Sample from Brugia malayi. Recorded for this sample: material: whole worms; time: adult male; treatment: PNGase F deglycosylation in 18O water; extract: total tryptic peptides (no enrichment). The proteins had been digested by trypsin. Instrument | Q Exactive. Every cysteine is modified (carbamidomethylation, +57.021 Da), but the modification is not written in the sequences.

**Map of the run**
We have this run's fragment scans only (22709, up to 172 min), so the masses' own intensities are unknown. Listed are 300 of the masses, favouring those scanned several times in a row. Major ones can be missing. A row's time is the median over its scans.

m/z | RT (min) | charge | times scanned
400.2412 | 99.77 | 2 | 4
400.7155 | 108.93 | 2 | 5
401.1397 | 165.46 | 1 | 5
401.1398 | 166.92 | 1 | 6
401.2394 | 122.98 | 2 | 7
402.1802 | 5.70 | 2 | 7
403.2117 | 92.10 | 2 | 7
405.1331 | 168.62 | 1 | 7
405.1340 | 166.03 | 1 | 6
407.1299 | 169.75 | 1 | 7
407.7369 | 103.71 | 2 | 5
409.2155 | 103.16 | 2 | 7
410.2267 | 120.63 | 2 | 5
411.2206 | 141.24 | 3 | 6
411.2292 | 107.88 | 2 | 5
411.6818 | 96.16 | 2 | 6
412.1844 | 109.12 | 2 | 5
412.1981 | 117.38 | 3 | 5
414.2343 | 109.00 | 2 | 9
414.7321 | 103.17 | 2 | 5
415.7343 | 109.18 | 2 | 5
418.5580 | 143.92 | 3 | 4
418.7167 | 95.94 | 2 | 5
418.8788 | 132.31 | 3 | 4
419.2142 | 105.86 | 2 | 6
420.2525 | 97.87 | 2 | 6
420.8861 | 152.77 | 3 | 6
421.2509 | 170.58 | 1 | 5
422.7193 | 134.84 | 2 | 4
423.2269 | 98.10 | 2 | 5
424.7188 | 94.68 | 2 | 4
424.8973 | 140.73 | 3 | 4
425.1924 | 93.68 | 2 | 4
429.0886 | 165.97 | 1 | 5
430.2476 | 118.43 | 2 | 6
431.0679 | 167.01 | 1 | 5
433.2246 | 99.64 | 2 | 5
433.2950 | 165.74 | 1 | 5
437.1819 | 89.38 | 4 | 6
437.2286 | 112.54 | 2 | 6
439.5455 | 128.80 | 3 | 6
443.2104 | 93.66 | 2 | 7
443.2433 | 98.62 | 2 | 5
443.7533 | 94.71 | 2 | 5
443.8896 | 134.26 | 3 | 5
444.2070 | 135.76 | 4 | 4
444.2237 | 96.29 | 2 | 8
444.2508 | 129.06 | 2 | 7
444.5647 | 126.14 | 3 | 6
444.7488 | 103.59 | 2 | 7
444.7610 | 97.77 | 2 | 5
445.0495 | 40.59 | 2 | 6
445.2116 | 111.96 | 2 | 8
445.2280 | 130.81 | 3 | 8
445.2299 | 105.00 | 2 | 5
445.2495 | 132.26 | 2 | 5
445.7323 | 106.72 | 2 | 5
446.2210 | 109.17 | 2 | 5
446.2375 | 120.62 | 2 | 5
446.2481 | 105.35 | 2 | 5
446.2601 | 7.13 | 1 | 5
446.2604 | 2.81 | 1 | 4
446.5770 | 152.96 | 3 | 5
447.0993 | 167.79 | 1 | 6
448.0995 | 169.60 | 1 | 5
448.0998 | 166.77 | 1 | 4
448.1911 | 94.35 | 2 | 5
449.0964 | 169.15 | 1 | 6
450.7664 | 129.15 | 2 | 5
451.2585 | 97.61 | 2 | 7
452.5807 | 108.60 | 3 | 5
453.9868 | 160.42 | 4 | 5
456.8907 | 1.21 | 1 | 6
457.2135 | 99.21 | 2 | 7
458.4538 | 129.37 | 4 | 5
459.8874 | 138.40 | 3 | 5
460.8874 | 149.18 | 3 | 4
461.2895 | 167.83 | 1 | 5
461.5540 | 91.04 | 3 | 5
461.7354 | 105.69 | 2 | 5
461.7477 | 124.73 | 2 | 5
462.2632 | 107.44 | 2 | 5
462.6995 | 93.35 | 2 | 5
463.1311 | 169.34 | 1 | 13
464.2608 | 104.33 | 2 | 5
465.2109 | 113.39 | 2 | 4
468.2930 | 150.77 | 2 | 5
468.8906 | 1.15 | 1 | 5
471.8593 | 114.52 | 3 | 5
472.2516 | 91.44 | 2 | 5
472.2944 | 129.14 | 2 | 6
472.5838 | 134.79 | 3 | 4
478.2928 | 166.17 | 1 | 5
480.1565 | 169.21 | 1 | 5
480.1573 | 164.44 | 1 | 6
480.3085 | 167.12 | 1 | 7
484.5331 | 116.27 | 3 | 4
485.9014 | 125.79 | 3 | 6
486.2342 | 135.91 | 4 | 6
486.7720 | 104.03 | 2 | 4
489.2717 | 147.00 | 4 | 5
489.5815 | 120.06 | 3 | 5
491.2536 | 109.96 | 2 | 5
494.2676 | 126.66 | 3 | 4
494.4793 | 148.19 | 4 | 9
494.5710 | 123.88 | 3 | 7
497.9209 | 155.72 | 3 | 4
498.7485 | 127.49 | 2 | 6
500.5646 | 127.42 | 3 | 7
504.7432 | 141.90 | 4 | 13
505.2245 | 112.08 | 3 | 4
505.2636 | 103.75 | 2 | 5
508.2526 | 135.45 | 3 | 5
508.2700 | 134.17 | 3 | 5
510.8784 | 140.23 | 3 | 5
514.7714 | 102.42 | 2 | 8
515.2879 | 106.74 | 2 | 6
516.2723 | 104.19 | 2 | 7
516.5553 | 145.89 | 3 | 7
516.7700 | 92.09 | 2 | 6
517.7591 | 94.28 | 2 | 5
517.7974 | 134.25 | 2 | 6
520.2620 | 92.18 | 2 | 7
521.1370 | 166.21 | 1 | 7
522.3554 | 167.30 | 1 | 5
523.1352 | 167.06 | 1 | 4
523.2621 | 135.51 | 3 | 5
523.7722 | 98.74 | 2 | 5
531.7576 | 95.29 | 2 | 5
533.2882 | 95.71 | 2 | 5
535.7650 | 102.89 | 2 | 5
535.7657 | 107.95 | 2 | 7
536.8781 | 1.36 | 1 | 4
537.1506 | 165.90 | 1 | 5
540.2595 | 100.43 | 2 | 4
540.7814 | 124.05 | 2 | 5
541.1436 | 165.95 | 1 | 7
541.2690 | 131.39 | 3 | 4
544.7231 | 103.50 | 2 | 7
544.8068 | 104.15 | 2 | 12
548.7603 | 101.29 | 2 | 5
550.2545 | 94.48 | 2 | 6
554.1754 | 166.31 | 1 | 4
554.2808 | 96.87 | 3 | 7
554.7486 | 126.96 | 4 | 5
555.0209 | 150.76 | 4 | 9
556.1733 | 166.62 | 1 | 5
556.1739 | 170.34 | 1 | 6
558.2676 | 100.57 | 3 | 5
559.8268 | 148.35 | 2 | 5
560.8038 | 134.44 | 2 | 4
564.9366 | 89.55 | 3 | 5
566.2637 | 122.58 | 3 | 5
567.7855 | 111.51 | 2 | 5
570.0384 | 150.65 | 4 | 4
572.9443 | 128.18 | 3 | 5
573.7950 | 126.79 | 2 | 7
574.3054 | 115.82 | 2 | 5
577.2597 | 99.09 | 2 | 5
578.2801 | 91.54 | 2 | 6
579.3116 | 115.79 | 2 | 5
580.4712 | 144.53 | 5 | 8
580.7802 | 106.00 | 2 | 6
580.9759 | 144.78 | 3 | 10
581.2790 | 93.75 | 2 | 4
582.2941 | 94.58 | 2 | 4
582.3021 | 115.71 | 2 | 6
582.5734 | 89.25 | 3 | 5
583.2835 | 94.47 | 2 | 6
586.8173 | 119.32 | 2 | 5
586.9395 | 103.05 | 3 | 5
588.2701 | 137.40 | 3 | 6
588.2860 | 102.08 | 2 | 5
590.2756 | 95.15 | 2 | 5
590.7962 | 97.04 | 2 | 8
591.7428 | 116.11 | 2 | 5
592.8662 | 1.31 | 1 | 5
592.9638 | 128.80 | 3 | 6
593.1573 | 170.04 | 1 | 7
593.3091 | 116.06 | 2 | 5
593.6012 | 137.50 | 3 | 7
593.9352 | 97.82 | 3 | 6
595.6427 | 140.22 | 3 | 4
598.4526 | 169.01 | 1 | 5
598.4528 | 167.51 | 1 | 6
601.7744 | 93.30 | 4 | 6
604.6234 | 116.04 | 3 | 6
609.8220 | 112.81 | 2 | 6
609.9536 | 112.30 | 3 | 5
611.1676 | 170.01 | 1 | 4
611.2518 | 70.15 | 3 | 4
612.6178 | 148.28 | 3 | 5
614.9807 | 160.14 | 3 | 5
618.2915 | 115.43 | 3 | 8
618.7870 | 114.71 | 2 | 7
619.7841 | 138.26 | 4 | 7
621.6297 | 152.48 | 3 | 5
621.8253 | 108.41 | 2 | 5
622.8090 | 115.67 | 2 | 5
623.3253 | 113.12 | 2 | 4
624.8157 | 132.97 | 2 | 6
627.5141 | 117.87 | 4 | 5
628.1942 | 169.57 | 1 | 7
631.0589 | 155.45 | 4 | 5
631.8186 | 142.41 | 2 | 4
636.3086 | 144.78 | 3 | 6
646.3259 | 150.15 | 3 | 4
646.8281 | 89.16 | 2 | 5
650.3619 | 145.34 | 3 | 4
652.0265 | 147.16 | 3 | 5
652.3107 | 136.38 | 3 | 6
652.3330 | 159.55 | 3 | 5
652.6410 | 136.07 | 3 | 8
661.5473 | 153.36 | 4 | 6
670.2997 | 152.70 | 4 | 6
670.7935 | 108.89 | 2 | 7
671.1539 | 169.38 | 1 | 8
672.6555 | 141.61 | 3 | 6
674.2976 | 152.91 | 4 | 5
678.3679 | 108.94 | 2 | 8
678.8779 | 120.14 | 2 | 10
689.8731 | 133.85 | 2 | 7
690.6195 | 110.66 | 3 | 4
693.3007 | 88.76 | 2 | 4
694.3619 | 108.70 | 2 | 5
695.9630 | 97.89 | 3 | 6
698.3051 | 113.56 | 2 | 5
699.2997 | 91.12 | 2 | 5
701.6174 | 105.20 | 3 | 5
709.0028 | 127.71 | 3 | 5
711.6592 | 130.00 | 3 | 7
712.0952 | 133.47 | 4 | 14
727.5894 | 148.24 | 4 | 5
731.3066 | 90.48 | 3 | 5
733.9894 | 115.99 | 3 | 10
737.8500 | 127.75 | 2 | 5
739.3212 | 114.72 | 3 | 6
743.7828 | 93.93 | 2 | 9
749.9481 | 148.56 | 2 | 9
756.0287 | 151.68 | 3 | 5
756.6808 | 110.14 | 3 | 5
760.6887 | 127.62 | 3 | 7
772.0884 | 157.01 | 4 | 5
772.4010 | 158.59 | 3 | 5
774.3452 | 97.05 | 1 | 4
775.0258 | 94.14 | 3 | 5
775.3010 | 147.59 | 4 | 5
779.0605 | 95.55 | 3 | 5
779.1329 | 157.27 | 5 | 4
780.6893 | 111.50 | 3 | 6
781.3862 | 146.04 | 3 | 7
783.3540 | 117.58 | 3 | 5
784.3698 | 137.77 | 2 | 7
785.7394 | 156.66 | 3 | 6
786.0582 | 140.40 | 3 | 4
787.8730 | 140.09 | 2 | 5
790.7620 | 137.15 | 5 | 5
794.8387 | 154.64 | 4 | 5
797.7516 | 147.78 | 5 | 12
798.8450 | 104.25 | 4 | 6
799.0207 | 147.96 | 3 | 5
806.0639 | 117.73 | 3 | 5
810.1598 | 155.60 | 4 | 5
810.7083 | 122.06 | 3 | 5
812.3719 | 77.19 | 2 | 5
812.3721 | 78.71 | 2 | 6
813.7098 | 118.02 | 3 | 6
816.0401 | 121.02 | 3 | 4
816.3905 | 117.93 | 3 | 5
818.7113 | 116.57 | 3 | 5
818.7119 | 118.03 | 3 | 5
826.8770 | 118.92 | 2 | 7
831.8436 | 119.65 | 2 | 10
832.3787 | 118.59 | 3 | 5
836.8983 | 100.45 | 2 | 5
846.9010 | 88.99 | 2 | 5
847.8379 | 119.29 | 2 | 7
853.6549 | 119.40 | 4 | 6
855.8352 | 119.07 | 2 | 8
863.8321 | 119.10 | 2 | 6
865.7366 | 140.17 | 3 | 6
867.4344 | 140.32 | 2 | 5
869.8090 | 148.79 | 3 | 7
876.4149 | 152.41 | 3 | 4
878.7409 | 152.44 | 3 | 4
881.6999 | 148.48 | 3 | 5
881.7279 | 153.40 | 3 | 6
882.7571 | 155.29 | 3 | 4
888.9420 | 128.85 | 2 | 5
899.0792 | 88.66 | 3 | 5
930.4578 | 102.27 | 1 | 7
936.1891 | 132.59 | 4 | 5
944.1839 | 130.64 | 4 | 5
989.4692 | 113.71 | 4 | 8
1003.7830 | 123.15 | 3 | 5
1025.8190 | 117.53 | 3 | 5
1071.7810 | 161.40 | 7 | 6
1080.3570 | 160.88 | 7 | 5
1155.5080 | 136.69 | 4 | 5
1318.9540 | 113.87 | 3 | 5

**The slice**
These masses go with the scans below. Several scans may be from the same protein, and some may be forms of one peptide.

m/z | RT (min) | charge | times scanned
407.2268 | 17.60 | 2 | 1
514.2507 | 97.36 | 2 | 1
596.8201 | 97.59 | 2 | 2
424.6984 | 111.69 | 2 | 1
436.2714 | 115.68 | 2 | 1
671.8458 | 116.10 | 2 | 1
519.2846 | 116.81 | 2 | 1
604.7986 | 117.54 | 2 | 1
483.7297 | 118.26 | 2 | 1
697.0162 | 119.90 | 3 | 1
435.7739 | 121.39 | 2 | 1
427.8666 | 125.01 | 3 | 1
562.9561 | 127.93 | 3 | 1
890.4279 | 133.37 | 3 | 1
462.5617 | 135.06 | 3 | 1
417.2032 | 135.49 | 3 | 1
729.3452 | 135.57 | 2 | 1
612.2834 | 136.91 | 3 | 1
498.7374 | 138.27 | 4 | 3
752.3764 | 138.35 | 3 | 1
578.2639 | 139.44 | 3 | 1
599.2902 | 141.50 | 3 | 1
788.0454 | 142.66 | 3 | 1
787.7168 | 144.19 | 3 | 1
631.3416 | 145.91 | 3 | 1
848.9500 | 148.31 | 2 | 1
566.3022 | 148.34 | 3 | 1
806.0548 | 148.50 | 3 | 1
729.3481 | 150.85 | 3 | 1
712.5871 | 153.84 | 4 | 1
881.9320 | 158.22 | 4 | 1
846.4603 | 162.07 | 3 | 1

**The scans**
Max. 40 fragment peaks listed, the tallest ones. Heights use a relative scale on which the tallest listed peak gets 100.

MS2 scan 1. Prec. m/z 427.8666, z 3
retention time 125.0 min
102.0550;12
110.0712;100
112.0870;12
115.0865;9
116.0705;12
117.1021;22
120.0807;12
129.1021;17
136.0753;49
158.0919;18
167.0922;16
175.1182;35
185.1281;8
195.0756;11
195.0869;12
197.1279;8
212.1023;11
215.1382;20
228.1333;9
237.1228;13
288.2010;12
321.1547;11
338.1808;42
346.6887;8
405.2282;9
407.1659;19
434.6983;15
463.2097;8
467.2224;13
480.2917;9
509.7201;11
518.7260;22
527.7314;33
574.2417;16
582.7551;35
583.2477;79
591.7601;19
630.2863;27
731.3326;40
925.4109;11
Annotated peaks: y1 +R 175.1182, y2 +Y 338.1808, y3 +E 467.2224, y4 +Y 630.2863, y5 +T 731.3326, y6++ +H 434.6983, y7 +G 925.4109, y7++ 463.2097, y8++ +E 527.7314, y9++ +Q 591.7601, b2 +VQ 228.1333, y1-NH3 158.0919, y2-NH3 321.1547, y8-H2O++ 518.7260, y9-H2O++ 582.7551, y9-NH3++ 583.2477, internal-GH-CO 167.0922, internal-GH 195.0869, E immonium 102.0550, H immonium 110.0712, R-NH3 immonium 112.0870, Y immonium 136.0753
Top candidate: VQEGHTYEYR, probability 99%

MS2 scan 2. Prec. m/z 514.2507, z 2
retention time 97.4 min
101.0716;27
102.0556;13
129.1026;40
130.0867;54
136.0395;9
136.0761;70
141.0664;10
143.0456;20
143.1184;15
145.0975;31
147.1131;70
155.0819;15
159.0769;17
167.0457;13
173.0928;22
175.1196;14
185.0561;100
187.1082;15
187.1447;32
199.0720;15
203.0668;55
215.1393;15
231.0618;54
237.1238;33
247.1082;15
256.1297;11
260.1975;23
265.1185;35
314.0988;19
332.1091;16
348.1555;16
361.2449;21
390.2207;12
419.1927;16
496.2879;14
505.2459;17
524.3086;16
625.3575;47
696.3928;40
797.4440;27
Annotated peaks: y1 +K 147.1131, y2 +I 260.1975, y3 +T 361.2449, y4 +Y 524.3086, y5 +T 625.3575, y6 +A 696.3928, y7 +T 797.4440, b2 +DD 231.0618, b3 +T 332.1091, y1-H2O 129.1026, y1-NH3 130.0867, y7-H2O++ 390.2207, b3-H2O 314.0988, a2 203.0668, p-H2O++ 505.2459, internal-TA-CO 145.0975, internal-TA-H2O 155.0819, internal-TA 173.0928, internal-TI-CO 187.1447, internal-TI 215.1393, internal-TY-CO 237.1238, internal-TY-H2O 247.1082, internal-TY 265.1185, Y immonium 136.0761
Top candidate: DDTATYTIK, probability 99%

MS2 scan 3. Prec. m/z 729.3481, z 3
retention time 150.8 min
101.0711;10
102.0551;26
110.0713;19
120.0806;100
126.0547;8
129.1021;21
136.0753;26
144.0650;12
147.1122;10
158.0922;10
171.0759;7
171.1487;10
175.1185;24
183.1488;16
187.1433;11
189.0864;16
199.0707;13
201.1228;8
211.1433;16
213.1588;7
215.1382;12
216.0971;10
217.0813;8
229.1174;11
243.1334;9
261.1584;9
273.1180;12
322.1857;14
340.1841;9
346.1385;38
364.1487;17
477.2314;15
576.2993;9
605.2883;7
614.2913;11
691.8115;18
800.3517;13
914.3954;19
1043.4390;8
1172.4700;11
Annotated peaks: y1 +R 175.1185, y2 +F 322.1857, y4 +YE 614.2913, y6 +GE 800.3517, y7 +N 914.3954, y8 +E 1043.4390, y9 +E 1172.4700, y11++ +PL 691.8115, b2 +DT 217.0813, b3 +F 364.1487, b4 +L 477.2314, b5 +V 576.2993, y1-NH3 158.0922, b2-H2O 199.0707, b3-H2O 346.1385, a2 189.0864, internal-PL-CO 183.1488, internal-VE-CO 201.1228, internal-PL 211.1433, internal-LV 213.1588, internal-LE-CO 215.1382, internal-VE 229.1174, internal-LE 243.1334, internal-FL 261.1584, internal-EPL 340.1841, E immonium 102.0551, F immonium 120.0806, Y immonium 136.0753
Top candidate: DTFLVVEPLEENGEYEFR, probability 99%

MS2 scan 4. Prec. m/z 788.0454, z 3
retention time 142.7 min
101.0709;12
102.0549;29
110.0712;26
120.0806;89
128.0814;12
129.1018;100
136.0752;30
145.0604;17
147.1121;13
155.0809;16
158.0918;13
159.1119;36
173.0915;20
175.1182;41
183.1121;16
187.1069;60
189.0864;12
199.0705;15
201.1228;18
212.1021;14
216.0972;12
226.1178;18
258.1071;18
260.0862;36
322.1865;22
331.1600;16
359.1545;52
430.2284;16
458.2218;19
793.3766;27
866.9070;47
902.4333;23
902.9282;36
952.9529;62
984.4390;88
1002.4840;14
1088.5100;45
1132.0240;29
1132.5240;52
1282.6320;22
Annotated peaks: y1 +R 175.1182, y2 +F 322.1865, y3++ +E 226.1178, y8 984.4390, y11 +GLK 1282.6320, y14++ +STN(+0.98) 793.3766, y15++ +F 866.9070, y16++ +A 902.4333, y17++ +T 952.9529, y18++ +V 1002.4840, y20++ +GD 1088.5100, y21++ +S 1132.0240, b2 +VS 187.1069, b4 +GD 359.1545, b5 +V 458.2218, y1-NH3 158.0918, a2 159.1119, a4 331.1600, a5 430.2284, internal-SG 145.0604, internal-PG 155.0809, internal-TA 173.0915, internal-VT-H2O 183.1121, internal-ST 189.0864, internal-VT 201.1228, internal-SGD 260.0862, E immonium 102.0549, F immonium 120.0806, Y immonium 136.0752, y16++ 13C 902.9282, y21++ 13C 1132.5240
Top candidate: VSGDVTAFSTN(+0.98)GLKPGSEYEFR, probability 95%

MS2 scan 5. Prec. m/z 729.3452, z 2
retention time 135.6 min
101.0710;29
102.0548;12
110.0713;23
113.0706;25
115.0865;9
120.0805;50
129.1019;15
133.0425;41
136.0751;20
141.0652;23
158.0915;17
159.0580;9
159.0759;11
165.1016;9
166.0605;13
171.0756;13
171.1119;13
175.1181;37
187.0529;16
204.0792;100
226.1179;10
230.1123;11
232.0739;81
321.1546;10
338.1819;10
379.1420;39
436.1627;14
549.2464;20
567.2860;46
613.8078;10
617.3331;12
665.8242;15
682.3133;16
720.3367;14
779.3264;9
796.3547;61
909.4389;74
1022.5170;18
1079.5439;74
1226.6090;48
Annotated peaks: y1 +R 175.1181, y2 +Y 338.1819, y4 +TQ 567.2860, y5 +D 682.3133, y6 +N 796.3547, y7 +I 909.4389, y8 +L 1022.5170, y9 +G 1079.5439, y10 +F 1226.6090, y10++ 613.8078, b2 +CA 232.0739, b3 +F 379.1420, b4 +G 436.1627, b5 +L 549.2464, y1-NH3 158.0915, y2-NH3 321.1546, y6-NH3 779.3264, a1 133.0425, a2 204.0792, p-H2O++ 720.3367, internal-GL 171.1119, internal-TQ 230.1123, Q immonium 101.0710, F immonium 120.0805, Y immonium 136.0751
Top candidate: CAFGLINDTQYR, probability 99%

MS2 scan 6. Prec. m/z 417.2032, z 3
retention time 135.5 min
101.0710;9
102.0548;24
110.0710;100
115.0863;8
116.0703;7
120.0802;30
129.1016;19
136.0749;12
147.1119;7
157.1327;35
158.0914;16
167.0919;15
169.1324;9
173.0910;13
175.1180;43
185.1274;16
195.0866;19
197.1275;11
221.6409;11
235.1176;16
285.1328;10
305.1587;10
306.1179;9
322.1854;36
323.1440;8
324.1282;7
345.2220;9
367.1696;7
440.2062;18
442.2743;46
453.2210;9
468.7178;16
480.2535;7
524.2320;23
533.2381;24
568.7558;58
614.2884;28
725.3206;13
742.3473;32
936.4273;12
Annotated peaks: y1 +R 175.1180, y2 +F 322.1854, y4 +YE 614.2884, y5 +Q 742.3473, y6++ +H 440.2062, y7 +G 936.4273, y7++ 468.7178, y8++ +E 533.2381, y9++ +A 568.7558, b2 +LA 185.1274, y1-NH3 158.0914, y2-NH3 305.1587, y5-NH3 725.3206, y8-H2O++ 524.2320, a2 157.1327, internal-GH-CO 167.0919, internal-GH 195.0866, internal-EGH-H2O 306.1179, internal-GHQ 323.1440, internal-EGH 324.1282, Q immonium 101.0710, E immonium 102.0548, H immonium 110.0710, F immonium 120.0802, Y immonium 136.0749
Top candidate: LAEGHQYEFR, probability 99%

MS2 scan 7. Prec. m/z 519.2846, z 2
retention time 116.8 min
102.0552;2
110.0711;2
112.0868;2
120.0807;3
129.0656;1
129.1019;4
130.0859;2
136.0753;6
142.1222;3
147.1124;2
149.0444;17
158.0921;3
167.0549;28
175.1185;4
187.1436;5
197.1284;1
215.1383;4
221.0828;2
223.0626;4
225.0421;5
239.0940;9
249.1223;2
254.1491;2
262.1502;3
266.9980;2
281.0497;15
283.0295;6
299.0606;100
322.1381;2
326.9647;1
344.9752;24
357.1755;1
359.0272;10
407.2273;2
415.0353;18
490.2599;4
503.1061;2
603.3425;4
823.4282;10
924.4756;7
Annotated peaks: y1 +R 175.1185, y2 +S 262.1502, y4 +VE 490.2599, y5 +I 603.3425, y7 +GY 823.4282, y8 +T 924.4756, b2 +IT 215.1383, y1-NH3 158.0921, b2-H2O 197.1284, b3-H2O 254.1491, a2 187.1436, E immonium 102.0552, R-NH3 immonium 112.0868, Y immonium 136.0753
Top candidate: ITGYIVESR, probability 99%

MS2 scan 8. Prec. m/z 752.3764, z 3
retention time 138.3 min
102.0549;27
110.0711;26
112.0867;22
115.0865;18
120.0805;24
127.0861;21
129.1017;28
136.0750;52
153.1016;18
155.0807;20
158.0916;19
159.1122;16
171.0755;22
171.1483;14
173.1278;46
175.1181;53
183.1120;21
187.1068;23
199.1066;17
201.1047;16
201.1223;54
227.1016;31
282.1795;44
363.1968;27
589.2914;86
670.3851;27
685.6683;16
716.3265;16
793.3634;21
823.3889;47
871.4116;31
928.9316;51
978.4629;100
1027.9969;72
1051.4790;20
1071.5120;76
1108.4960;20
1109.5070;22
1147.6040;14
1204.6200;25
Annotated peaks: y1 +R 175.1181, y3 +TS 363.1968, y5 +PE 589.2914, y7 +AY 823.3889, y9 +PM 1051.4790, y10 +G 1108.4960, y13++ +PPE 716.3265, y15++ +PG 793.3634, y16++ +R 871.4116, y17++ +D 928.9316, y18++ +V 978.4629, y19++ +V 1027.9969, y19+++ 685.6683, y20++ +S 1071.5120, b2 +IS 201.1223, b6 670.3851, b11 1147.6040, b12 +G 1204.6200, y1-NH3 158.0916, b2-H2O 183.1120, b3-H2O 282.1795, a2 173.1278, internal-PG-CO 127.0861, internal-PG 155.0807, internal-SV-CO 159.1122, internal-SV 187.1068, internal-PE-CO 199.1066, internal-PE 227.1016, E immonium 102.0549, R-NH3 immonium 112.0867, Y immonium 136.0750, y10 13C 1109.5070
Top candidate: ISVVDRPGPPEGPMAYPETSR, probability 99%

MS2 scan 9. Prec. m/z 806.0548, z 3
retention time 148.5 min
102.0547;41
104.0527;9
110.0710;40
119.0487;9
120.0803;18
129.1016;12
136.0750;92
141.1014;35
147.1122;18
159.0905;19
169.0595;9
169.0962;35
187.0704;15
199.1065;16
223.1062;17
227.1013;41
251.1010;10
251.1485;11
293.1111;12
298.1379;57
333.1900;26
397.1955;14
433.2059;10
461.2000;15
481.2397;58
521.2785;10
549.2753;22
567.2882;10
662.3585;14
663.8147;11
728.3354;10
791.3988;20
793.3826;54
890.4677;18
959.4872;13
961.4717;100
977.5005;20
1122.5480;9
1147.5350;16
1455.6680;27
Annotated peaks: y1 +K 147.1122, y2 +W 333.1900, y4 +AY 567.2882, y6 +PE 793.3826, y6++ 397.1955, y8 +PA 961.4717, y8++ 481.2397, y10 +GE 1147.5350, b6 549.2753, b7 +L 662.3585, b8 +E 791.3988, b9 +V 890.4677, b10 +S 977.5005, b13++ +YEG 663.8147, b14 +E 1455.6680, b14++ 728.3354, y1-H2O 129.1016, b10-H2O 959.4872, b11-H2O 1122.5480, a6 521.2785, internal-PA-CO 141.1014, internal-EG-H2O 169.0595, internal-PA 169.0962, internal-EG 187.0704, internal-EP-CO 199.1065, internal-SY-CO 223.1062, internal-EP 227.1013, internal-SY 251.1010, internal-HL 251.1485, internal-YE 293.1111, internal-EPA 298.1379, internal-PEAY 461.2000, E immonium 102.0547, H immonium 110.0710, Y immonium 136.0750, W immonium 159.0905
Top candidate: AGSPVHLEVSYEGEPAPEAYWK, probability 99%

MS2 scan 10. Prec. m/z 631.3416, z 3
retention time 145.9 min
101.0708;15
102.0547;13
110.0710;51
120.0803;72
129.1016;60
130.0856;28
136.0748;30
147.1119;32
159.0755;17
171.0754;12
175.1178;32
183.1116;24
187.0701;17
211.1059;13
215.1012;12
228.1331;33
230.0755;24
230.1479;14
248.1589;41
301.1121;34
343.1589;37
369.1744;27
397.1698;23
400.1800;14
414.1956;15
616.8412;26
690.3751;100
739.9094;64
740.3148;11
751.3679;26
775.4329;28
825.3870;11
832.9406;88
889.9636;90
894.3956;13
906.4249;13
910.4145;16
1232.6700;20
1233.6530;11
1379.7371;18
Annotated peaks: y1 +K 147.1119, y2 +T 248.1589, y11 1232.6700, y11++ 616.8412, y12 +F 1379.7371, y12++ 690.3751, y13++ +V 739.9094, y14++ +A 775.4329, y15++ +D 832.9406, y16++ +N 889.9636, b2 +IN 228.1331, b3 +D 343.1589, b4 +A 414.1956, y1-H2O 129.1016, y1-NH3 130.0856, y2-H2O 230.1479, b2-NH3 211.1059, b4-NH3 397.1698, internal-TG 159.0755, internal-DA 187.0701, internal-ND 230.0755, internal-NDA 301.1121, internal-NDAV 400.1800, E immonium 102.0547, F immonium 120.0803
Top candidate: INDAVFTGTDRVEIITK, probability 99%

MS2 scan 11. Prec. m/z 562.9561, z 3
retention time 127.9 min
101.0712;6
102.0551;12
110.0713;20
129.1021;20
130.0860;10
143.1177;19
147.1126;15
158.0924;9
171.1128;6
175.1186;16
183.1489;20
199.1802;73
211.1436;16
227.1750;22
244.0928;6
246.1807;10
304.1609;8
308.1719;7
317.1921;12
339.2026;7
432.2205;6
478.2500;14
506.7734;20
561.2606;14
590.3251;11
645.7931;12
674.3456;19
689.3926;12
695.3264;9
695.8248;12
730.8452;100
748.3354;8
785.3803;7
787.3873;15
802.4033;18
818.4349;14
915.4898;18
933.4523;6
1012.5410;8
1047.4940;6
Annotated peaks: y1 +K 147.1126, y2 +V 246.1807, y6 748.3354, y8 +GK 933.4523, y9 +N 1047.4940, y11++ +NE 645.7931, y12++ +V 695.3264, y13++ +A 730.8452, y14++ +I 787.3873, b2 +II 227.1750, y1-H2O 129.1021, y1-NH3 130.0860, a2 199.1802, internal-AV-CO 143.1177, internal-AV 171.1128, internal-NE 244.0928, E immonium 102.0551, y12++ 13C 695.8248
Top candidate: IIAVNENGKDEEEVK, probability 99%
Another precursor seems to contribute: LPLQIEDAAR (2+, m/z 563.32): y1 175.1186, b2 211.1436, y3 317.1921, y4 432.2205, y5 561.2606, y6 674.3456, y7 802.4033, y8 915.4898, y9 1012.5410

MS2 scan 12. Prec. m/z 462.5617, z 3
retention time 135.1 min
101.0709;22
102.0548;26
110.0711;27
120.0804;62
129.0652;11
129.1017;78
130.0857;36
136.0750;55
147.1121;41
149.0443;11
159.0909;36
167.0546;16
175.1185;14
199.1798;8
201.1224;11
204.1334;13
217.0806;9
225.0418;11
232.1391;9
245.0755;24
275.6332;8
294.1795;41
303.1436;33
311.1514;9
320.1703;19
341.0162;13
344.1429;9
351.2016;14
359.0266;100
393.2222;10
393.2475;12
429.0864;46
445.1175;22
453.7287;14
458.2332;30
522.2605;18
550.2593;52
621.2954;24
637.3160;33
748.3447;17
Annotated peaks: y1 +K 147.1121, y2 +F 294.1795, y3 +V 393.2475, y5 +DE 637.3160, b2 +YR 320.1703, b4 +TE 550.2593, b4++ 275.6332, b5 +A 621.2954, b5++ 311.1514, y1-H2O 129.1017, y1-NH3 130.0857, y6-NH3 748.3447, b2-NH3 303.1436, a3 393.2222, a4 522.2605, internal-DE-CO 217.0806, internal-DE 245.0755, internal-DEV 344.1429, internal-RTEA 458.2332, Q immonium 101.0709, E immonium 102.0548, F immonium 120.0804, Y immonium 136.0750
Top candidate: YRTEAQDEVFK, probability 99%

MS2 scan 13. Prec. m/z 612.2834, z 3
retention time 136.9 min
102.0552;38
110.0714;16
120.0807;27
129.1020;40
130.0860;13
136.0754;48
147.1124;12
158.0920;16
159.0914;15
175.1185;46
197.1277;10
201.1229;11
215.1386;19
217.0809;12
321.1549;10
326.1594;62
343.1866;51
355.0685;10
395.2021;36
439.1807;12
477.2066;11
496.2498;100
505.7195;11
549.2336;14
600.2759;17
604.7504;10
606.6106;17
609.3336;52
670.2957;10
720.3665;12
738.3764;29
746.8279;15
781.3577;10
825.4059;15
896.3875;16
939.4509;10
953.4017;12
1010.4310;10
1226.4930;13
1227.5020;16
Annotated peaks: y1 +R 175.1185, y3 +GY 395.2021, y4 +T 496.2498, y5 +I 609.3336, y6 +E 738.3764, y7 +S 825.4059, y9 +GG 939.4509, y14++ 746.8279, b2 +WR 343.1866, b6 781.3577, b7 +D 896.3875, b8 +G 953.4017, b8++ 477.2066, b9 +G 1010.4310, b9++ 505.7195, b10++ +S 549.2336, b11 +E 1226.4930, b12++ +I 670.2957, y1-NH3 158.0920, y2-NH3 321.1549, y6-H2O 720.3665, b2-NH3 326.1594, b11-H2O++ 604.7504, p-NH3+++ 606.6106, internal-IT-H2O 197.1277, internal-IT 215.1386, internal-SE 217.0809, internal-PPED 439.1807, E immonium 102.0552, Y immonium 136.0754, W immonium 159.0914, b11 13C 1227.5020
Top candidate: WRPPEDDGGSEITGYR, probability 99%

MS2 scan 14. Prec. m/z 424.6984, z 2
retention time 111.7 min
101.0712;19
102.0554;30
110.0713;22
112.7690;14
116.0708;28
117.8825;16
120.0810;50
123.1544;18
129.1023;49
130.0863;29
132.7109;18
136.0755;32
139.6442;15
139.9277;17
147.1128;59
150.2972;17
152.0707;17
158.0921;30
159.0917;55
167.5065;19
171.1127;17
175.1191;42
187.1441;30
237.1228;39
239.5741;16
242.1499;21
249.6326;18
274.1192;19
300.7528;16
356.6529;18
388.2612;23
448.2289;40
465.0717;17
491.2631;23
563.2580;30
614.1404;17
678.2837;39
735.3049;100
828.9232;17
Annotated peaks: y1 +R 175.1191, y3 +WS 448.2289, y4 +D 563.2580, y5 +D 678.2837, y6 +G 735.3049, b2 +IG 171.1127, y1-NH3 158.0921, W immonium 159.0917
Top candidate: IGDDWSR, probability 99%

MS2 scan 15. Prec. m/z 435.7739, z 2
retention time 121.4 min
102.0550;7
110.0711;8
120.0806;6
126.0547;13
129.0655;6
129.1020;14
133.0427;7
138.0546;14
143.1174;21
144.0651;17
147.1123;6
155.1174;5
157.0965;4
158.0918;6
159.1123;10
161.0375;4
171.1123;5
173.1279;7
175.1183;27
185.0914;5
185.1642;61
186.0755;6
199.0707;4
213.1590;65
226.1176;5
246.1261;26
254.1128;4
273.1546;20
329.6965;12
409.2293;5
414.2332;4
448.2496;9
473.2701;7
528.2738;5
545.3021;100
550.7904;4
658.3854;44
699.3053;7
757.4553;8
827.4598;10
Annotated peaks: y1 +R 175.1183, y4 +SSV 448.2496, y5 +P 545.3021, y5++ 273.1546, y6 +I 658.3854, y6++ 329.6965, y7 +V 757.4553, b2 +IV 213.1590, y1-NH3 158.0918, y5-NH3 528.2738, a2 185.1642, internal-PS-CO 157.0965, internal-PS 185.0914
Top candidate: IVIPSSVR, probability 99%

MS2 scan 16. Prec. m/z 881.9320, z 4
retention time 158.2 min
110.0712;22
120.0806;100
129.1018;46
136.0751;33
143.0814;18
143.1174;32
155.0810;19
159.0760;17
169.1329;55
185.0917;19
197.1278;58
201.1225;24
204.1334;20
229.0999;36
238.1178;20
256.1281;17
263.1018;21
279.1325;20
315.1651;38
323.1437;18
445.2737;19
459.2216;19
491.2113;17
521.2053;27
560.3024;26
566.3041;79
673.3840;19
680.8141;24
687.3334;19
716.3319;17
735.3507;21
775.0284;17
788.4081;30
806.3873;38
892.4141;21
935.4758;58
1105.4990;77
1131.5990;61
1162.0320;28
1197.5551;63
Annotated peaks: y2 +GK 204.1334, y4 +IQ 445.2737, y5 +D 560.3024, y6 +I 673.3840, y7 +D 788.4081, y8 +F 935.4758, y10 +PV 1131.5990, y10++ 566.3041, b8 735.3507, b9 +A 806.3873, b12 +PSD 1105.4990, b15++ +PSA 680.8141, b16++ +A 716.3319, b24++ 1162.0320, b24+++ 775.0284, b25++ +A 1197.5551, y1-H2O 129.1018, y3-NH3 315.1651, a2 143.1174, internal-AA 143.0814, internal-SA 159.0760, internal-PV-CO 169.1329, internal-PS 185.0917, internal-PV 197.1278, internal-PM 229.0999, internal-APS-H2O 238.1178, internal-APS 256.1281, internal-FD 263.1018, internal-AGHG 323.1437, internal-PVFD 459.2216, internal-FDID 491.2113, internal-PMYE 521.2053, internal-PVFDID 687.3334, H immonium 110.0712, F immonium 120.0806, Y immonium 136.0751
Top candidate: AVNQAGHGAPSDPSAAATAKPMYEAPVFDIDIQGK, probability 90%

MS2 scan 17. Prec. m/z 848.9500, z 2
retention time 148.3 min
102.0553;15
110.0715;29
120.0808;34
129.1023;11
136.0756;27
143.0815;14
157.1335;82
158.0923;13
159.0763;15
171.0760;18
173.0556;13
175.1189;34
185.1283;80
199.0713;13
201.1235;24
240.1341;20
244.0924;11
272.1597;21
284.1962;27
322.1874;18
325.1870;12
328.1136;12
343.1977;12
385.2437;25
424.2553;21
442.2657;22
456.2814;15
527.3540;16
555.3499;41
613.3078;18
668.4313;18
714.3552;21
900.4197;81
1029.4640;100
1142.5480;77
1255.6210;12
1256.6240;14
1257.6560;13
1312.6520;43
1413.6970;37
Annotated peaks: y1 +R 175.1189, y2 +F 322.1874, y4 +YQ 613.3078, y5 +T 714.3552, y7 +GE 900.4197, y8 +E 1029.4640, y9 +I 1142.5480, y10 +L 1255.6210, y11 +G 1312.6520, y12 +T 1413.6970, b2 +AI 185.1283, b3 +V 284.1962, b4 +T 385.2437, b5 +G 442.2657, b6 +L 555.3499, b7 +I 668.4313, y1-NH3 158.0923, b5-H2O 424.2553, a2 157.1335, a6 527.3540, internal-TG 159.0763, internal-VT 201.1235, internal-TGL 272.1597, E immonium 102.0553, F immonium 120.0808, Y immonium 136.0756, y10 13C 1256.6240
Top candidate: AIVTGLIEGETYQFR, probability 99%

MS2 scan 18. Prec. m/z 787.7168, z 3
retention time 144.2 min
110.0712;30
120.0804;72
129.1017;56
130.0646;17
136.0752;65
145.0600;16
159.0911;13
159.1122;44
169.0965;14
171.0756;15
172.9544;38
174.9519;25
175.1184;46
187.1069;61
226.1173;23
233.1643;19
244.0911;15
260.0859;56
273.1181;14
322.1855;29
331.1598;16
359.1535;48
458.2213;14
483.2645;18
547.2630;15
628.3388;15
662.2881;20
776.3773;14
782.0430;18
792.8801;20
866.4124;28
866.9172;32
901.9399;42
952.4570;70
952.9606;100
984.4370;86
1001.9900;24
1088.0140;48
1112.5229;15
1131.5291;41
Relative to scan 4, the neutral mass is about 0.99 Da lighter. Recurring here: that scan's b2, b4, b5, y1, y2, y3++ and y8. Moved by the same mass, divided by the ion's charge: scan 4's y14++ to 792.8801, y15++ to 866.4124, y16++ to 901.9399, y17++ to 952.4570, y18++ to 1001.9900.
Annotated peaks: y1 +R 175.1184, y2 +F 322.1855, y3++ +E 226.1173, y8 984.4370, y9 +K 1112.5229, y14++ 792.8801, y15++ +F 866.4124, y16++ +A 901.9399, y17++ +T 952.4570, y18++ +V 1001.9900, y20++ +GD 1088.0140, y21++ +S 1131.5291, b2 +VS 187.1069, b4 +GD 359.1535, b5 +V 458.2213, b2-H2O 169.0965, a2 159.1122, a4 331.1598, p-NH3+++ 782.0430, internal-SG 145.0600, internal-SGD 260.0859, internal-TNG 273.1181, F immonium 120.0804, Y immonium 136.0752, y15++ 13C 866.9172, y17++ 13C 952.9606
Top candidate: VSGDVTAFSTNGLKPGSEYEFR, probability 99%

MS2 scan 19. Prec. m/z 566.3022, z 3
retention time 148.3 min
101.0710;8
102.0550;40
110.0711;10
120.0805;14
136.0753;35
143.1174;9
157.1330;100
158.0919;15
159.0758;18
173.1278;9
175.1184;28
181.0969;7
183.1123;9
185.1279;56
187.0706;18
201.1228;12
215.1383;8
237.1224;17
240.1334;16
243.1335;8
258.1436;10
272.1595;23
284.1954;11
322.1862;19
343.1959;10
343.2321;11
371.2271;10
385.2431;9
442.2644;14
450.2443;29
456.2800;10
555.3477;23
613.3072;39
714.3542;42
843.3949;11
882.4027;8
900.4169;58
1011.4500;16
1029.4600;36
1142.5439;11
Same neutral mass as scan 17, in a different charge state and at about the same time. The peaks in common include that scan's b6, y1, y2, y4, y5, y7, y8 and y9.
Annotated peaks: y1 +R 175.1184, y2 +F 322.1862, y3 +Q 450.2443, y4 +Y 613.3072, y5 +T 714.3542, y6 +E 843.3949, y7 +G 900.4169, y8 +E 1029.4600, y9 +I 1142.5439, b2 +AI 185.1279, b3 +V 284.1954, b4 +T 385.2431, b5 +G 442.2644, b6 +L 555.3477, y1-NH3 158.0919, y7-H2O 882.4027, y8-H2O 1011.4500, a2 157.1330, internal-TG 159.0758, internal-VT-CO 173.1278, internal-VT-H2O 183.1123, internal-EG 187.0706, internal-VT 201.1228, internal-IE-CO 215.1383, internal-VTG-H2O 240.1334, internal-IE 243.1335, internal-VTG 258.1436, internal-TGL 272.1595, internal-IVTG 371.2271, Q immonium 101.0710, E immonium 102.0550, F immonium 120.0805, Y immonium 136.0753
Top candidate: AIVTGLIEGETYQFR, probability 99%

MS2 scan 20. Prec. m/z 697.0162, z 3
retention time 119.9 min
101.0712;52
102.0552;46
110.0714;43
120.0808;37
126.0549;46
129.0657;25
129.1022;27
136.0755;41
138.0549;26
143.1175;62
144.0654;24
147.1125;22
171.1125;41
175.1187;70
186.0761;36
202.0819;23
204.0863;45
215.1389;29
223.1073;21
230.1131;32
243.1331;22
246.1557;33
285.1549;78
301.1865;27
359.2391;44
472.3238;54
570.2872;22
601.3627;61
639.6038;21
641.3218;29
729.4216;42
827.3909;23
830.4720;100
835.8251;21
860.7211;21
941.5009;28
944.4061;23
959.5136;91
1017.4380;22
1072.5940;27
Annotated peaks: y1 +R 175.1187, y2 +A 246.1557, y3 +I 359.2391, y4 +I 472.3238, y5 +E 601.3627, y5++ 301.1865, y6 +Q 729.4216, y7 +T 830.4720, y8 +E 959.5136, y9 +L 1072.5940, b2 +AV 171.1125, b3 +N 285.1549, b10 1017.4380, y8-H2O 941.5009, a2 143.1175, internal-SN 202.0819, internal-LE-CO 215.1389, internal-TQ 230.1131, internal-LE 243.1331, Q immonium 101.0712, E immonium 102.0552
Top candidate: AVNMQGQSNSLETQEIIAR, probability 99%

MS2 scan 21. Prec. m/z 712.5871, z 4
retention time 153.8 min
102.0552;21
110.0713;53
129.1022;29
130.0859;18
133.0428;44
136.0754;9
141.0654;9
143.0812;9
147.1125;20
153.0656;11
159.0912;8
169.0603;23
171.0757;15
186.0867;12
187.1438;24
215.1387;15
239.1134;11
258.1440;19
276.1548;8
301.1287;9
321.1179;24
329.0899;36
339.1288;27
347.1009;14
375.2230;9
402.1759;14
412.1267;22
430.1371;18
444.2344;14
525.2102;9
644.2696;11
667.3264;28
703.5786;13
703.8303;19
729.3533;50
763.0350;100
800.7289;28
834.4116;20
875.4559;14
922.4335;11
Annotated peaks: y1 +K 147.1125, y2 +E 276.1548, y3 +V 375.2230, y7 875.4559, y17++ 922.4335, y18+++ +R 667.3264, y19+++ +W 729.3533, y20+++ +T 763.0350, y21+++ +L 800.7289, y22+++ +T 834.4116, b3 +EGC 347.1009, y1-H2O 129.1022, y1-NH3 130.0859, y2-H2O 258.1440, b2-H2O 169.0603, b3-H2O 329.0899, b4-H2O 430.1371, b6-H2O 644.2696, a1 102.0552, internal-TL-CO 187.1438, internal-TL 215.1387, internal-TH 239.1134, internal-HY 301.1287, internal-THY 402.1759, internal-TWR 444.2344, H immonium 110.0713, C(cam) immonium 133.0428, Y immonium 136.0754, W immonium 159.0912
Top candidate: EGCTLTWRPPTDDGGSEITHYVVEK, probability 90%

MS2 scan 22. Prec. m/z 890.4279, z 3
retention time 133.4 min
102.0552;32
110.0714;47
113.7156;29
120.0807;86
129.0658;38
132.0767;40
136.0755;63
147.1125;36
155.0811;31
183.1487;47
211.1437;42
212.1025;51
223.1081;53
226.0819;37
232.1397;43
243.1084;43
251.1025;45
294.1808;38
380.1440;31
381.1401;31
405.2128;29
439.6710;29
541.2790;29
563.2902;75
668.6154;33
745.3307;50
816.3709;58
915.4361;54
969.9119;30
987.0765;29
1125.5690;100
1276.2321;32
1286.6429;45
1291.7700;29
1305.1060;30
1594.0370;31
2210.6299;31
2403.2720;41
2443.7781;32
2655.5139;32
Annotated peaks: y1 +K 147.1125, y2 +F 294.1808, y5 +CYQ 745.3307, y6 +A 816.3709, y7 +V 915.4361, y9 +PI 1125.5690, y9++ 563.2902, y3-NH3 405.2128, internal-PIVAC 541.2790, E immonium 102.0552, F immonium 120.0807, Y immonium 136.0755
Top candidate: AENQYGISGPNAVNEPIVACYQFK, probability 90%

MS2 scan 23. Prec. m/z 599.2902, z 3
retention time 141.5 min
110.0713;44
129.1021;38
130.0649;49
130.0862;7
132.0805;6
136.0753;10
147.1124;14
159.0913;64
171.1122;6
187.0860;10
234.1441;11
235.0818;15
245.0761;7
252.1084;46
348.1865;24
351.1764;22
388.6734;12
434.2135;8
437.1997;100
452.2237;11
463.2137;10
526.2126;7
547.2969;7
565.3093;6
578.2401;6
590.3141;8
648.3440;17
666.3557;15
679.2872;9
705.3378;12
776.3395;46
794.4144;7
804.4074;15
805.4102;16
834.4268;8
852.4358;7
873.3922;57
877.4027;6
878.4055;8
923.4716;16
Annotated peaks: y1 +K 147.1124, y2 +S 234.1441, y4 +GG 348.1865, y5 +D 463.2137, y6 +D 578.2401, y7 +T 679.2872, y8 +P 776.3395, y8++ 388.6734, y9 +P 873.3922, y9++ 437.1997, b2 +NH 252.1084, b3 +V 351.1764, b4 +T 452.2237, b5 +L 565.3093, b6 +T 666.3557, b7 +W 852.4358, b8 +A 923.4716, y1-H2O 129.1021, y1-NH3 130.0862, b2-NH3 235.0818, b4-H2O 434.2135, b5-H2O 547.2969, b6-H2O 648.3440, b7-H2O 834.4268, internal-PPTDD 526.2126, H immonium 110.0713, W immonium 159.0913
Top candidate: NHVTLTWAPPTDDGGSK, probability 99%
Another precursor seems to contribute: IDKEYNNIVDELNSK (3+, m/z 598.63): y5 590.3141, y6 705.3378, y7 804.4074, b7 877.4027

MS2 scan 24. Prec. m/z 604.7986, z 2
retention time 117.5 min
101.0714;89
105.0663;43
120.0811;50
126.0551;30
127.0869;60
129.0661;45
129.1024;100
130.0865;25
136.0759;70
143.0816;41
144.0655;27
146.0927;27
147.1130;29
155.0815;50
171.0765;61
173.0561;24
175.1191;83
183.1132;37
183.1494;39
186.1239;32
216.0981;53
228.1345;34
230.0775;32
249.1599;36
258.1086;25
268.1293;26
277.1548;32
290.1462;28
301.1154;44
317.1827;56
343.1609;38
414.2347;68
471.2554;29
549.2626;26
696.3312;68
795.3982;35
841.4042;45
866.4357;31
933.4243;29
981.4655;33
Compared with scan 10, this peptide measures about 683.42 Da lighter. Shared peaks include scan 10's b2 and b3. Shifted by that mass: that scan's y11 to 549.2626 (y5 here), y12 to 696.3312 (y6 here).
Annotated peaks: y1 +R 175.1191, y2 +D 290.1462, y5 +TGT 549.2626, y6 +F 696.3312, y7 +V 795.3982, y8 +A 866.4357, y9 +D 981.4655, b2 +IN 228.1345, b3 +D 343.1609, internal-NDA 301.1154, F immonium 120.0811
Top candidate: INDAVFTGTDR, probability 99%

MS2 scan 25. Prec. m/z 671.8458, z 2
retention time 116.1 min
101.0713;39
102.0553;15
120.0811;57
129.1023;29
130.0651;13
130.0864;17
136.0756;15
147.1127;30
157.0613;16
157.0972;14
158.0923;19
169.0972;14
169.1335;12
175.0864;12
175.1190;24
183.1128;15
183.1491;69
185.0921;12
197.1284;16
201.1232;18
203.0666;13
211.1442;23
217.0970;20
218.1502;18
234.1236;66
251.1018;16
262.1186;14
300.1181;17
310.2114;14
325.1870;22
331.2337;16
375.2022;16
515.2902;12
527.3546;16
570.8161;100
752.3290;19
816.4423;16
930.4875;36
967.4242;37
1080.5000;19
Annotated peaks: y1 +K 147.1127, y2 +A 218.1502, y3 +L 331.2337, y5 +PV 527.3546, y8 +SDS 816.4423, y9 +N 930.4875, y11++ +PL 570.8161, b2 +SD 203.0666, b3 +P 300.1181, y1-H2O 129.1023, y1-NH3 130.0864, y2-NH3 201.1232, internal-PVL 310.2114, internal-PLN 325.1870
Top candidate: SDPLNSDSPVLAK, probability 99%

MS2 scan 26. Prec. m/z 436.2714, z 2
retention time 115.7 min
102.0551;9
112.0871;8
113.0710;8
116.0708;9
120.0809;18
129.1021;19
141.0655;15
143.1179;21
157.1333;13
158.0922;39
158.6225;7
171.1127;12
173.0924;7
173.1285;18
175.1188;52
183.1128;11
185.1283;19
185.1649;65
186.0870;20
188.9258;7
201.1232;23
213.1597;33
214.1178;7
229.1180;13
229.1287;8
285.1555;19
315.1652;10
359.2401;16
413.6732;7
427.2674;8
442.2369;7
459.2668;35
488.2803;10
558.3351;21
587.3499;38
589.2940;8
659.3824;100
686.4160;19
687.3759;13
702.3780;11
Annotated peaks: y1 +R 175.1188, y4 +NAV 459.2668, y5 +V 558.3351, y6 +T 659.3824, b2 +LV 213.1597, y1-NH3 158.0922, y4-NH3 442.2369, a2 185.1649, p-H2O++ 427.2674, internal-AV-CO 143.1179, internal-AV 171.1127, internal-VT-CO 173.1285, internal-VT-H2O 183.1128, internal-VT 201.1232, internal-VN 214.1178, internal-TVN 315.1652, R-NH3 immonium 112.0871
Top candidate: LVTVNAVR, probability 80%
Another precursor seems to contribute: NAVVEIAR (2+, m/z 436.25): b2 186.0870, b3 285.1555, y3 359.2401, y4 488.2803, y5 587.3499, y6 686.4160

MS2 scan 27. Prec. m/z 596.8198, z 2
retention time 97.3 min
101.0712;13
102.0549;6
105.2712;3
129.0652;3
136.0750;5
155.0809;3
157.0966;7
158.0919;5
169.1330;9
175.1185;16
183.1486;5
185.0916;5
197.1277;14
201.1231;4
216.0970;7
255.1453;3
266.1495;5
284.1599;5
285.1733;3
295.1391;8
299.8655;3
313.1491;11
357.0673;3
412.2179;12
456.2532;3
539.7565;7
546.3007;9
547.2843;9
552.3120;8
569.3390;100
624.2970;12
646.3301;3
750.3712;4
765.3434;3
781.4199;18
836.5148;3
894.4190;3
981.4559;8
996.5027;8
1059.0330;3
Annotated peaks: y1 +R 175.1185, y5 569.3390, y5++ 285.1733, y7 +PD 781.4199, y9 +SQ 996.5027, y10++ +P 547.2843, b2 +VP 197.1277, b3 +S 284.1599, b4 +Q 412.2179, b6 +PD 624.2970, y1-NH3 158.0919, y5-NH3 552.3120, b3-H2O 266.1495, a2 169.1330, internal-PS-CO 157.0966, internal-PS 185.0916, internal-TV 201.1231, internal-SQ 216.0970, internal-PSQ-H2O 295.1391, internal-PSQ 313.1491, Q immonium 101.0712
Top candidate: VPSQPDPPTVR, probability 99%

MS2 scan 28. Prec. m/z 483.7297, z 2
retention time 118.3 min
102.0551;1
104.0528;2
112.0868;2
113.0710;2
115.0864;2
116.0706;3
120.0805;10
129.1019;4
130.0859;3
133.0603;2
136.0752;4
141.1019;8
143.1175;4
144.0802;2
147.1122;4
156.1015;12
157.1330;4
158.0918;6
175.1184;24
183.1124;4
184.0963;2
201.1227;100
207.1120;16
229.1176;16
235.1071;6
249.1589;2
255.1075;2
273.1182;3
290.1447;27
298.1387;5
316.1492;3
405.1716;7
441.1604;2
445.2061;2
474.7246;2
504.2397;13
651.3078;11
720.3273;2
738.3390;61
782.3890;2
Annotated peaks: y1 +R 175.1184, y2 +D 290.1447, y3 +D 405.1716, y4 +V 504.2397, y5 +F 651.3078, y6 +S 738.3390, b2 +DI 229.1176, b3 +S 316.1492, y1-NH3 158.0918, y2-NH3 273.1182, y6-H2O 720.3273, b3-H2O 298.1387, b4-H2O 445.2061, a2 201.1227, p-H2O++ 474.7246, internal-SF-CO 207.1120, internal-SF 235.1071, R-NH3 immonium 112.0868, F immonium 120.0805
Top candidate: DISFVDDR, probability 99%

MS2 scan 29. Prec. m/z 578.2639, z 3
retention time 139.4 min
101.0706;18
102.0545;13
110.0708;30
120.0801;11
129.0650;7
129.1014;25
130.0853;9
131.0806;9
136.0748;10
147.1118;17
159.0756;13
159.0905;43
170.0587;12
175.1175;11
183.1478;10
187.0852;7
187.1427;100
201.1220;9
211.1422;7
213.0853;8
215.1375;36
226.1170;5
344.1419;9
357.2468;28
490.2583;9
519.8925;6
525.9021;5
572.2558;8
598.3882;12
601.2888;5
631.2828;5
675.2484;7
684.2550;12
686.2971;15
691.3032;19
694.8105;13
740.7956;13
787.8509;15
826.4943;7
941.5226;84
Annotated peaks: y1 +K 147.1118, y6 691.3032, y12++ 694.8105, y13++ +W 787.8509, b2 +GT 159.0756, y1-H2O 129.1014, y1-NH3 130.0853, y2-NH3 201.1220, y12-NH3++ 686.2971, a2 131.0806, p-H2O+++ 572.2558, Q immonium 101.0706, E immonium 102.0545, H immonium 110.0708, F immonium 120.0801, W immonium 159.0905
Top candidate: GTWQEVGHFPDCTAK, probability 90%

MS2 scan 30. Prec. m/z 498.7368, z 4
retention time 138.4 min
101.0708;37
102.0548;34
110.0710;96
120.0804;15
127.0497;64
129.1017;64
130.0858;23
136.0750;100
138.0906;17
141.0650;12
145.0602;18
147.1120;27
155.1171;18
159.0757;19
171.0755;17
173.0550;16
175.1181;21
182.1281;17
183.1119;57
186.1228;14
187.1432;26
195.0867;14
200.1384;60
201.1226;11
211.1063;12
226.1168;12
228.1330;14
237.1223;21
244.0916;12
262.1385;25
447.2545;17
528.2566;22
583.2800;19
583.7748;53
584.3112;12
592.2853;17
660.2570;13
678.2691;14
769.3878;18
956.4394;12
Annotated peaks: y1 +K 147.1120, y2 +D 262.1385, y4 +GK 447.2545, y5 +H 584.3112, y8 +ENE 956.4394, y9++ +V 528.2566, y10++ +Q 592.2853, b2 +GD 173.0550, y1-H2O 129.1017, y1-NH3 130.0858, y10-H2O++ 583.2800, y10-NH3++ 583.7748, b7-H2O 678.2691, a2 145.0602, internal-TG-H2O 141.0650, internal-TG 159.0757, internal-GK 186.1228, internal-HG 195.0867, internal-QV-CO 200.1384, internal-QV 228.1330, internal-EN 244.0916, Q immonium 101.0708, E immonium 102.0548, H immonium 110.0710, Y immonium 136.0750
Top candidate: GDTGTYTIQVENEHGKDK, probability 90%

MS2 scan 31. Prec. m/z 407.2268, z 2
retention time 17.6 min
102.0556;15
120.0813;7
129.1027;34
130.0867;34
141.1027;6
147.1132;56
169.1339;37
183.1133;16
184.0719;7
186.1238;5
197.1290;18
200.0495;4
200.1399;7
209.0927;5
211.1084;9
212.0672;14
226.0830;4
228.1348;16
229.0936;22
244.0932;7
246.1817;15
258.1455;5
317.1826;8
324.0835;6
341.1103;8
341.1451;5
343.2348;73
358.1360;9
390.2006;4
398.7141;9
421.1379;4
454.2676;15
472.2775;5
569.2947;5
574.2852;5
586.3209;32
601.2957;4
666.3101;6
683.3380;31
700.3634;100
Annotated peaks: y1 +K 147.1132, y2 +V 246.1817, y3 +P 343.2348, y4 +E 472.2775, y5 +N 586.3209, y6 +N 700.3634, b2 +IN 228.1348, y1-H2O 129.1027, y1-NH3 130.0867, y4-H2O 454.2676, y5-NH3 569.2947, y6-NH3 683.3380, b2-NH3 211.1084, a2 200.1399, p-NH3++ 398.7141, internal-PV-CO 169.1339, internal-PV 197.1290, internal-NE-H2O 226.0830, internal-NN 229.0936, internal-NE 244.0932, internal-NEP 341.1451, internal-NNE 358.1360, E immonium 102.0556
Top candidate: INNEPVK, probability 99%

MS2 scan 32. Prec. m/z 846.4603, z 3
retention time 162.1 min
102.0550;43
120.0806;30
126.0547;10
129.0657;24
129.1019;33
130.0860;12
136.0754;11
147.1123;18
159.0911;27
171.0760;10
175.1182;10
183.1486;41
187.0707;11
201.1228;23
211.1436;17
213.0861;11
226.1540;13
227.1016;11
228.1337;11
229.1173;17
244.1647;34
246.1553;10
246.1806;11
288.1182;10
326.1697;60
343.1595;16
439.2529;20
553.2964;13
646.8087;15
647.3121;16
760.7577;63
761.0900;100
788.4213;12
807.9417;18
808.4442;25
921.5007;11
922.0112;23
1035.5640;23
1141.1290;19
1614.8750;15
Annotated peaks: y1 +K 147.1123, y2 +V 246.1806, y14 1614.8750, y14++ 807.9417, y16++ +NI 921.5007, y18++ +DI 1035.5640, y20+++ +PL 760.7577, b2 +AG 129.0657, y1-H2O 129.1019, y1-NH3 130.0860, E immonium 102.0550, Y immonium 136.0754, W immonium 159.0911, y20+++ 13C 761.0900, y14++ 13C 808.4442
Top candidate: AGEPLDINIPYTASPKPDIIWVK, probability 90%

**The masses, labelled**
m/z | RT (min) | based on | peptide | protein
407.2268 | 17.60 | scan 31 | INNEPVK | bma-unc-22
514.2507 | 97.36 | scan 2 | DDTATYTIK | bma-unc-22
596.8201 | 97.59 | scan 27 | VPSQPDPPTVR | bma-unc-22
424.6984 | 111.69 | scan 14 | IGDDWSR | bma-unc-22
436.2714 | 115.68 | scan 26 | LVTVNAVR (uncertain) | bma-unc-22, if the peptide is right
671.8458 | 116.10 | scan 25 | SDPLNSDSPVLAK | bma-unc-22
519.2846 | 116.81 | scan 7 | ITGYIVESR | bma-unc-22
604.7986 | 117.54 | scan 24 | INDAVFTGTDR | bma-unc-22
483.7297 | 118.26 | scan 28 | DISFVDDR | bma-unc-22
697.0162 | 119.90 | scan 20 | AVNMQGQSNSLETQEIIAR | bma-unc-22
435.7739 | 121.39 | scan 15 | IVIPSSVR | bma-unc-22
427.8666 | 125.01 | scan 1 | VQEGHTYEYR | bma-unc-22
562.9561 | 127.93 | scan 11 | IIAVNENGKDEEEVK | bma-unc-22
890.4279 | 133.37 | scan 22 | AENQYGISGPNAVNEPIVACYQFK | bma-unc-22
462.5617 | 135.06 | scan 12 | YRTEAQDEVFK | bma-unc-22
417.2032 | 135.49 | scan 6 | LAEGHQYEFR | bma-unc-22
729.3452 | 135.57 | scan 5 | CAFGLINDTQYR | bma-unc-22
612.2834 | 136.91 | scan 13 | WRPPEDDGGSEITGYR | bma-unc-22
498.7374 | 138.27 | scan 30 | GDTGTYTIQVENEHGKDK | bma-unc-22
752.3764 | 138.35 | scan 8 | ISVVDRPGPPEGPMAYPETSR | bma-unc-22
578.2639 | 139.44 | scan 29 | GTWQEVGHFPDCTAK | bma-unc-22
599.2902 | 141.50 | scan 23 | NHVTLTWAPPTDDGGSK | bma-unc-22
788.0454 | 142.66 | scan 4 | VSGDVTAFSTN(+0.98)GLKPGSEYEFR | bma-unc-22
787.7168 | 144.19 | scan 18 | VSGDVTAFSTNGLKPGSEYEFR | bma-unc-22
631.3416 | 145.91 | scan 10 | INDAVFTGTDRVEIITK | bma-unc-22
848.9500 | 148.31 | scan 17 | AIVTGLIEGETYQFR | bma-unc-22
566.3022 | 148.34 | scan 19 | AIVTGLIEGETYQFR | bma-unc-22
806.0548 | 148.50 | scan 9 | AGSPVHLEVSYEGEPAPEAYWK | bma-unc-22
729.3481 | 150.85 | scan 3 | DTFLVVEPLEENGEYEFR | bma-unc-22
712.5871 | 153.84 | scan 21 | EGCTLTWRPPTDDGGSEITHYVVEK | bma-unc-22
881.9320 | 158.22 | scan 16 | AVNQAGHGAPSDPSAAATAKPMYEAPVFDIDIQGK | bma-unc-22
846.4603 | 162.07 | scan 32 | AGEPLDINIPYTASPKPDIIWVK | bma-unc-22

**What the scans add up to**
- Scans 1, 2, 3, 4, 5, 6, 7, 8, 9, 10, 11, 12, 13, 14, 15, 16, 17, 18, 19, 20, 21, 22, 23, 24, 25, 27, 28, 29, 30, 31 and 32: 29 peptides of non-specific serine/threonine protein kinase (bma-unc-22, A0A0K0JSP5). These scans cover residues 3240-3254, 3474-3512, 3518-3543, 3569-3593, 3599-3613, 3629-3647, 3705-3726, 3913-3922, 3932-3944, 3999-4023, 4026-4060, 4066-4088, 4135-4155, 4162-4177, 4300-4314, 4398-4415, 4679-4697, 4806-4814, 4912-4946, 5051-5076 and 5185-5195 of its 6796 residues. Scan 26 may belong here too.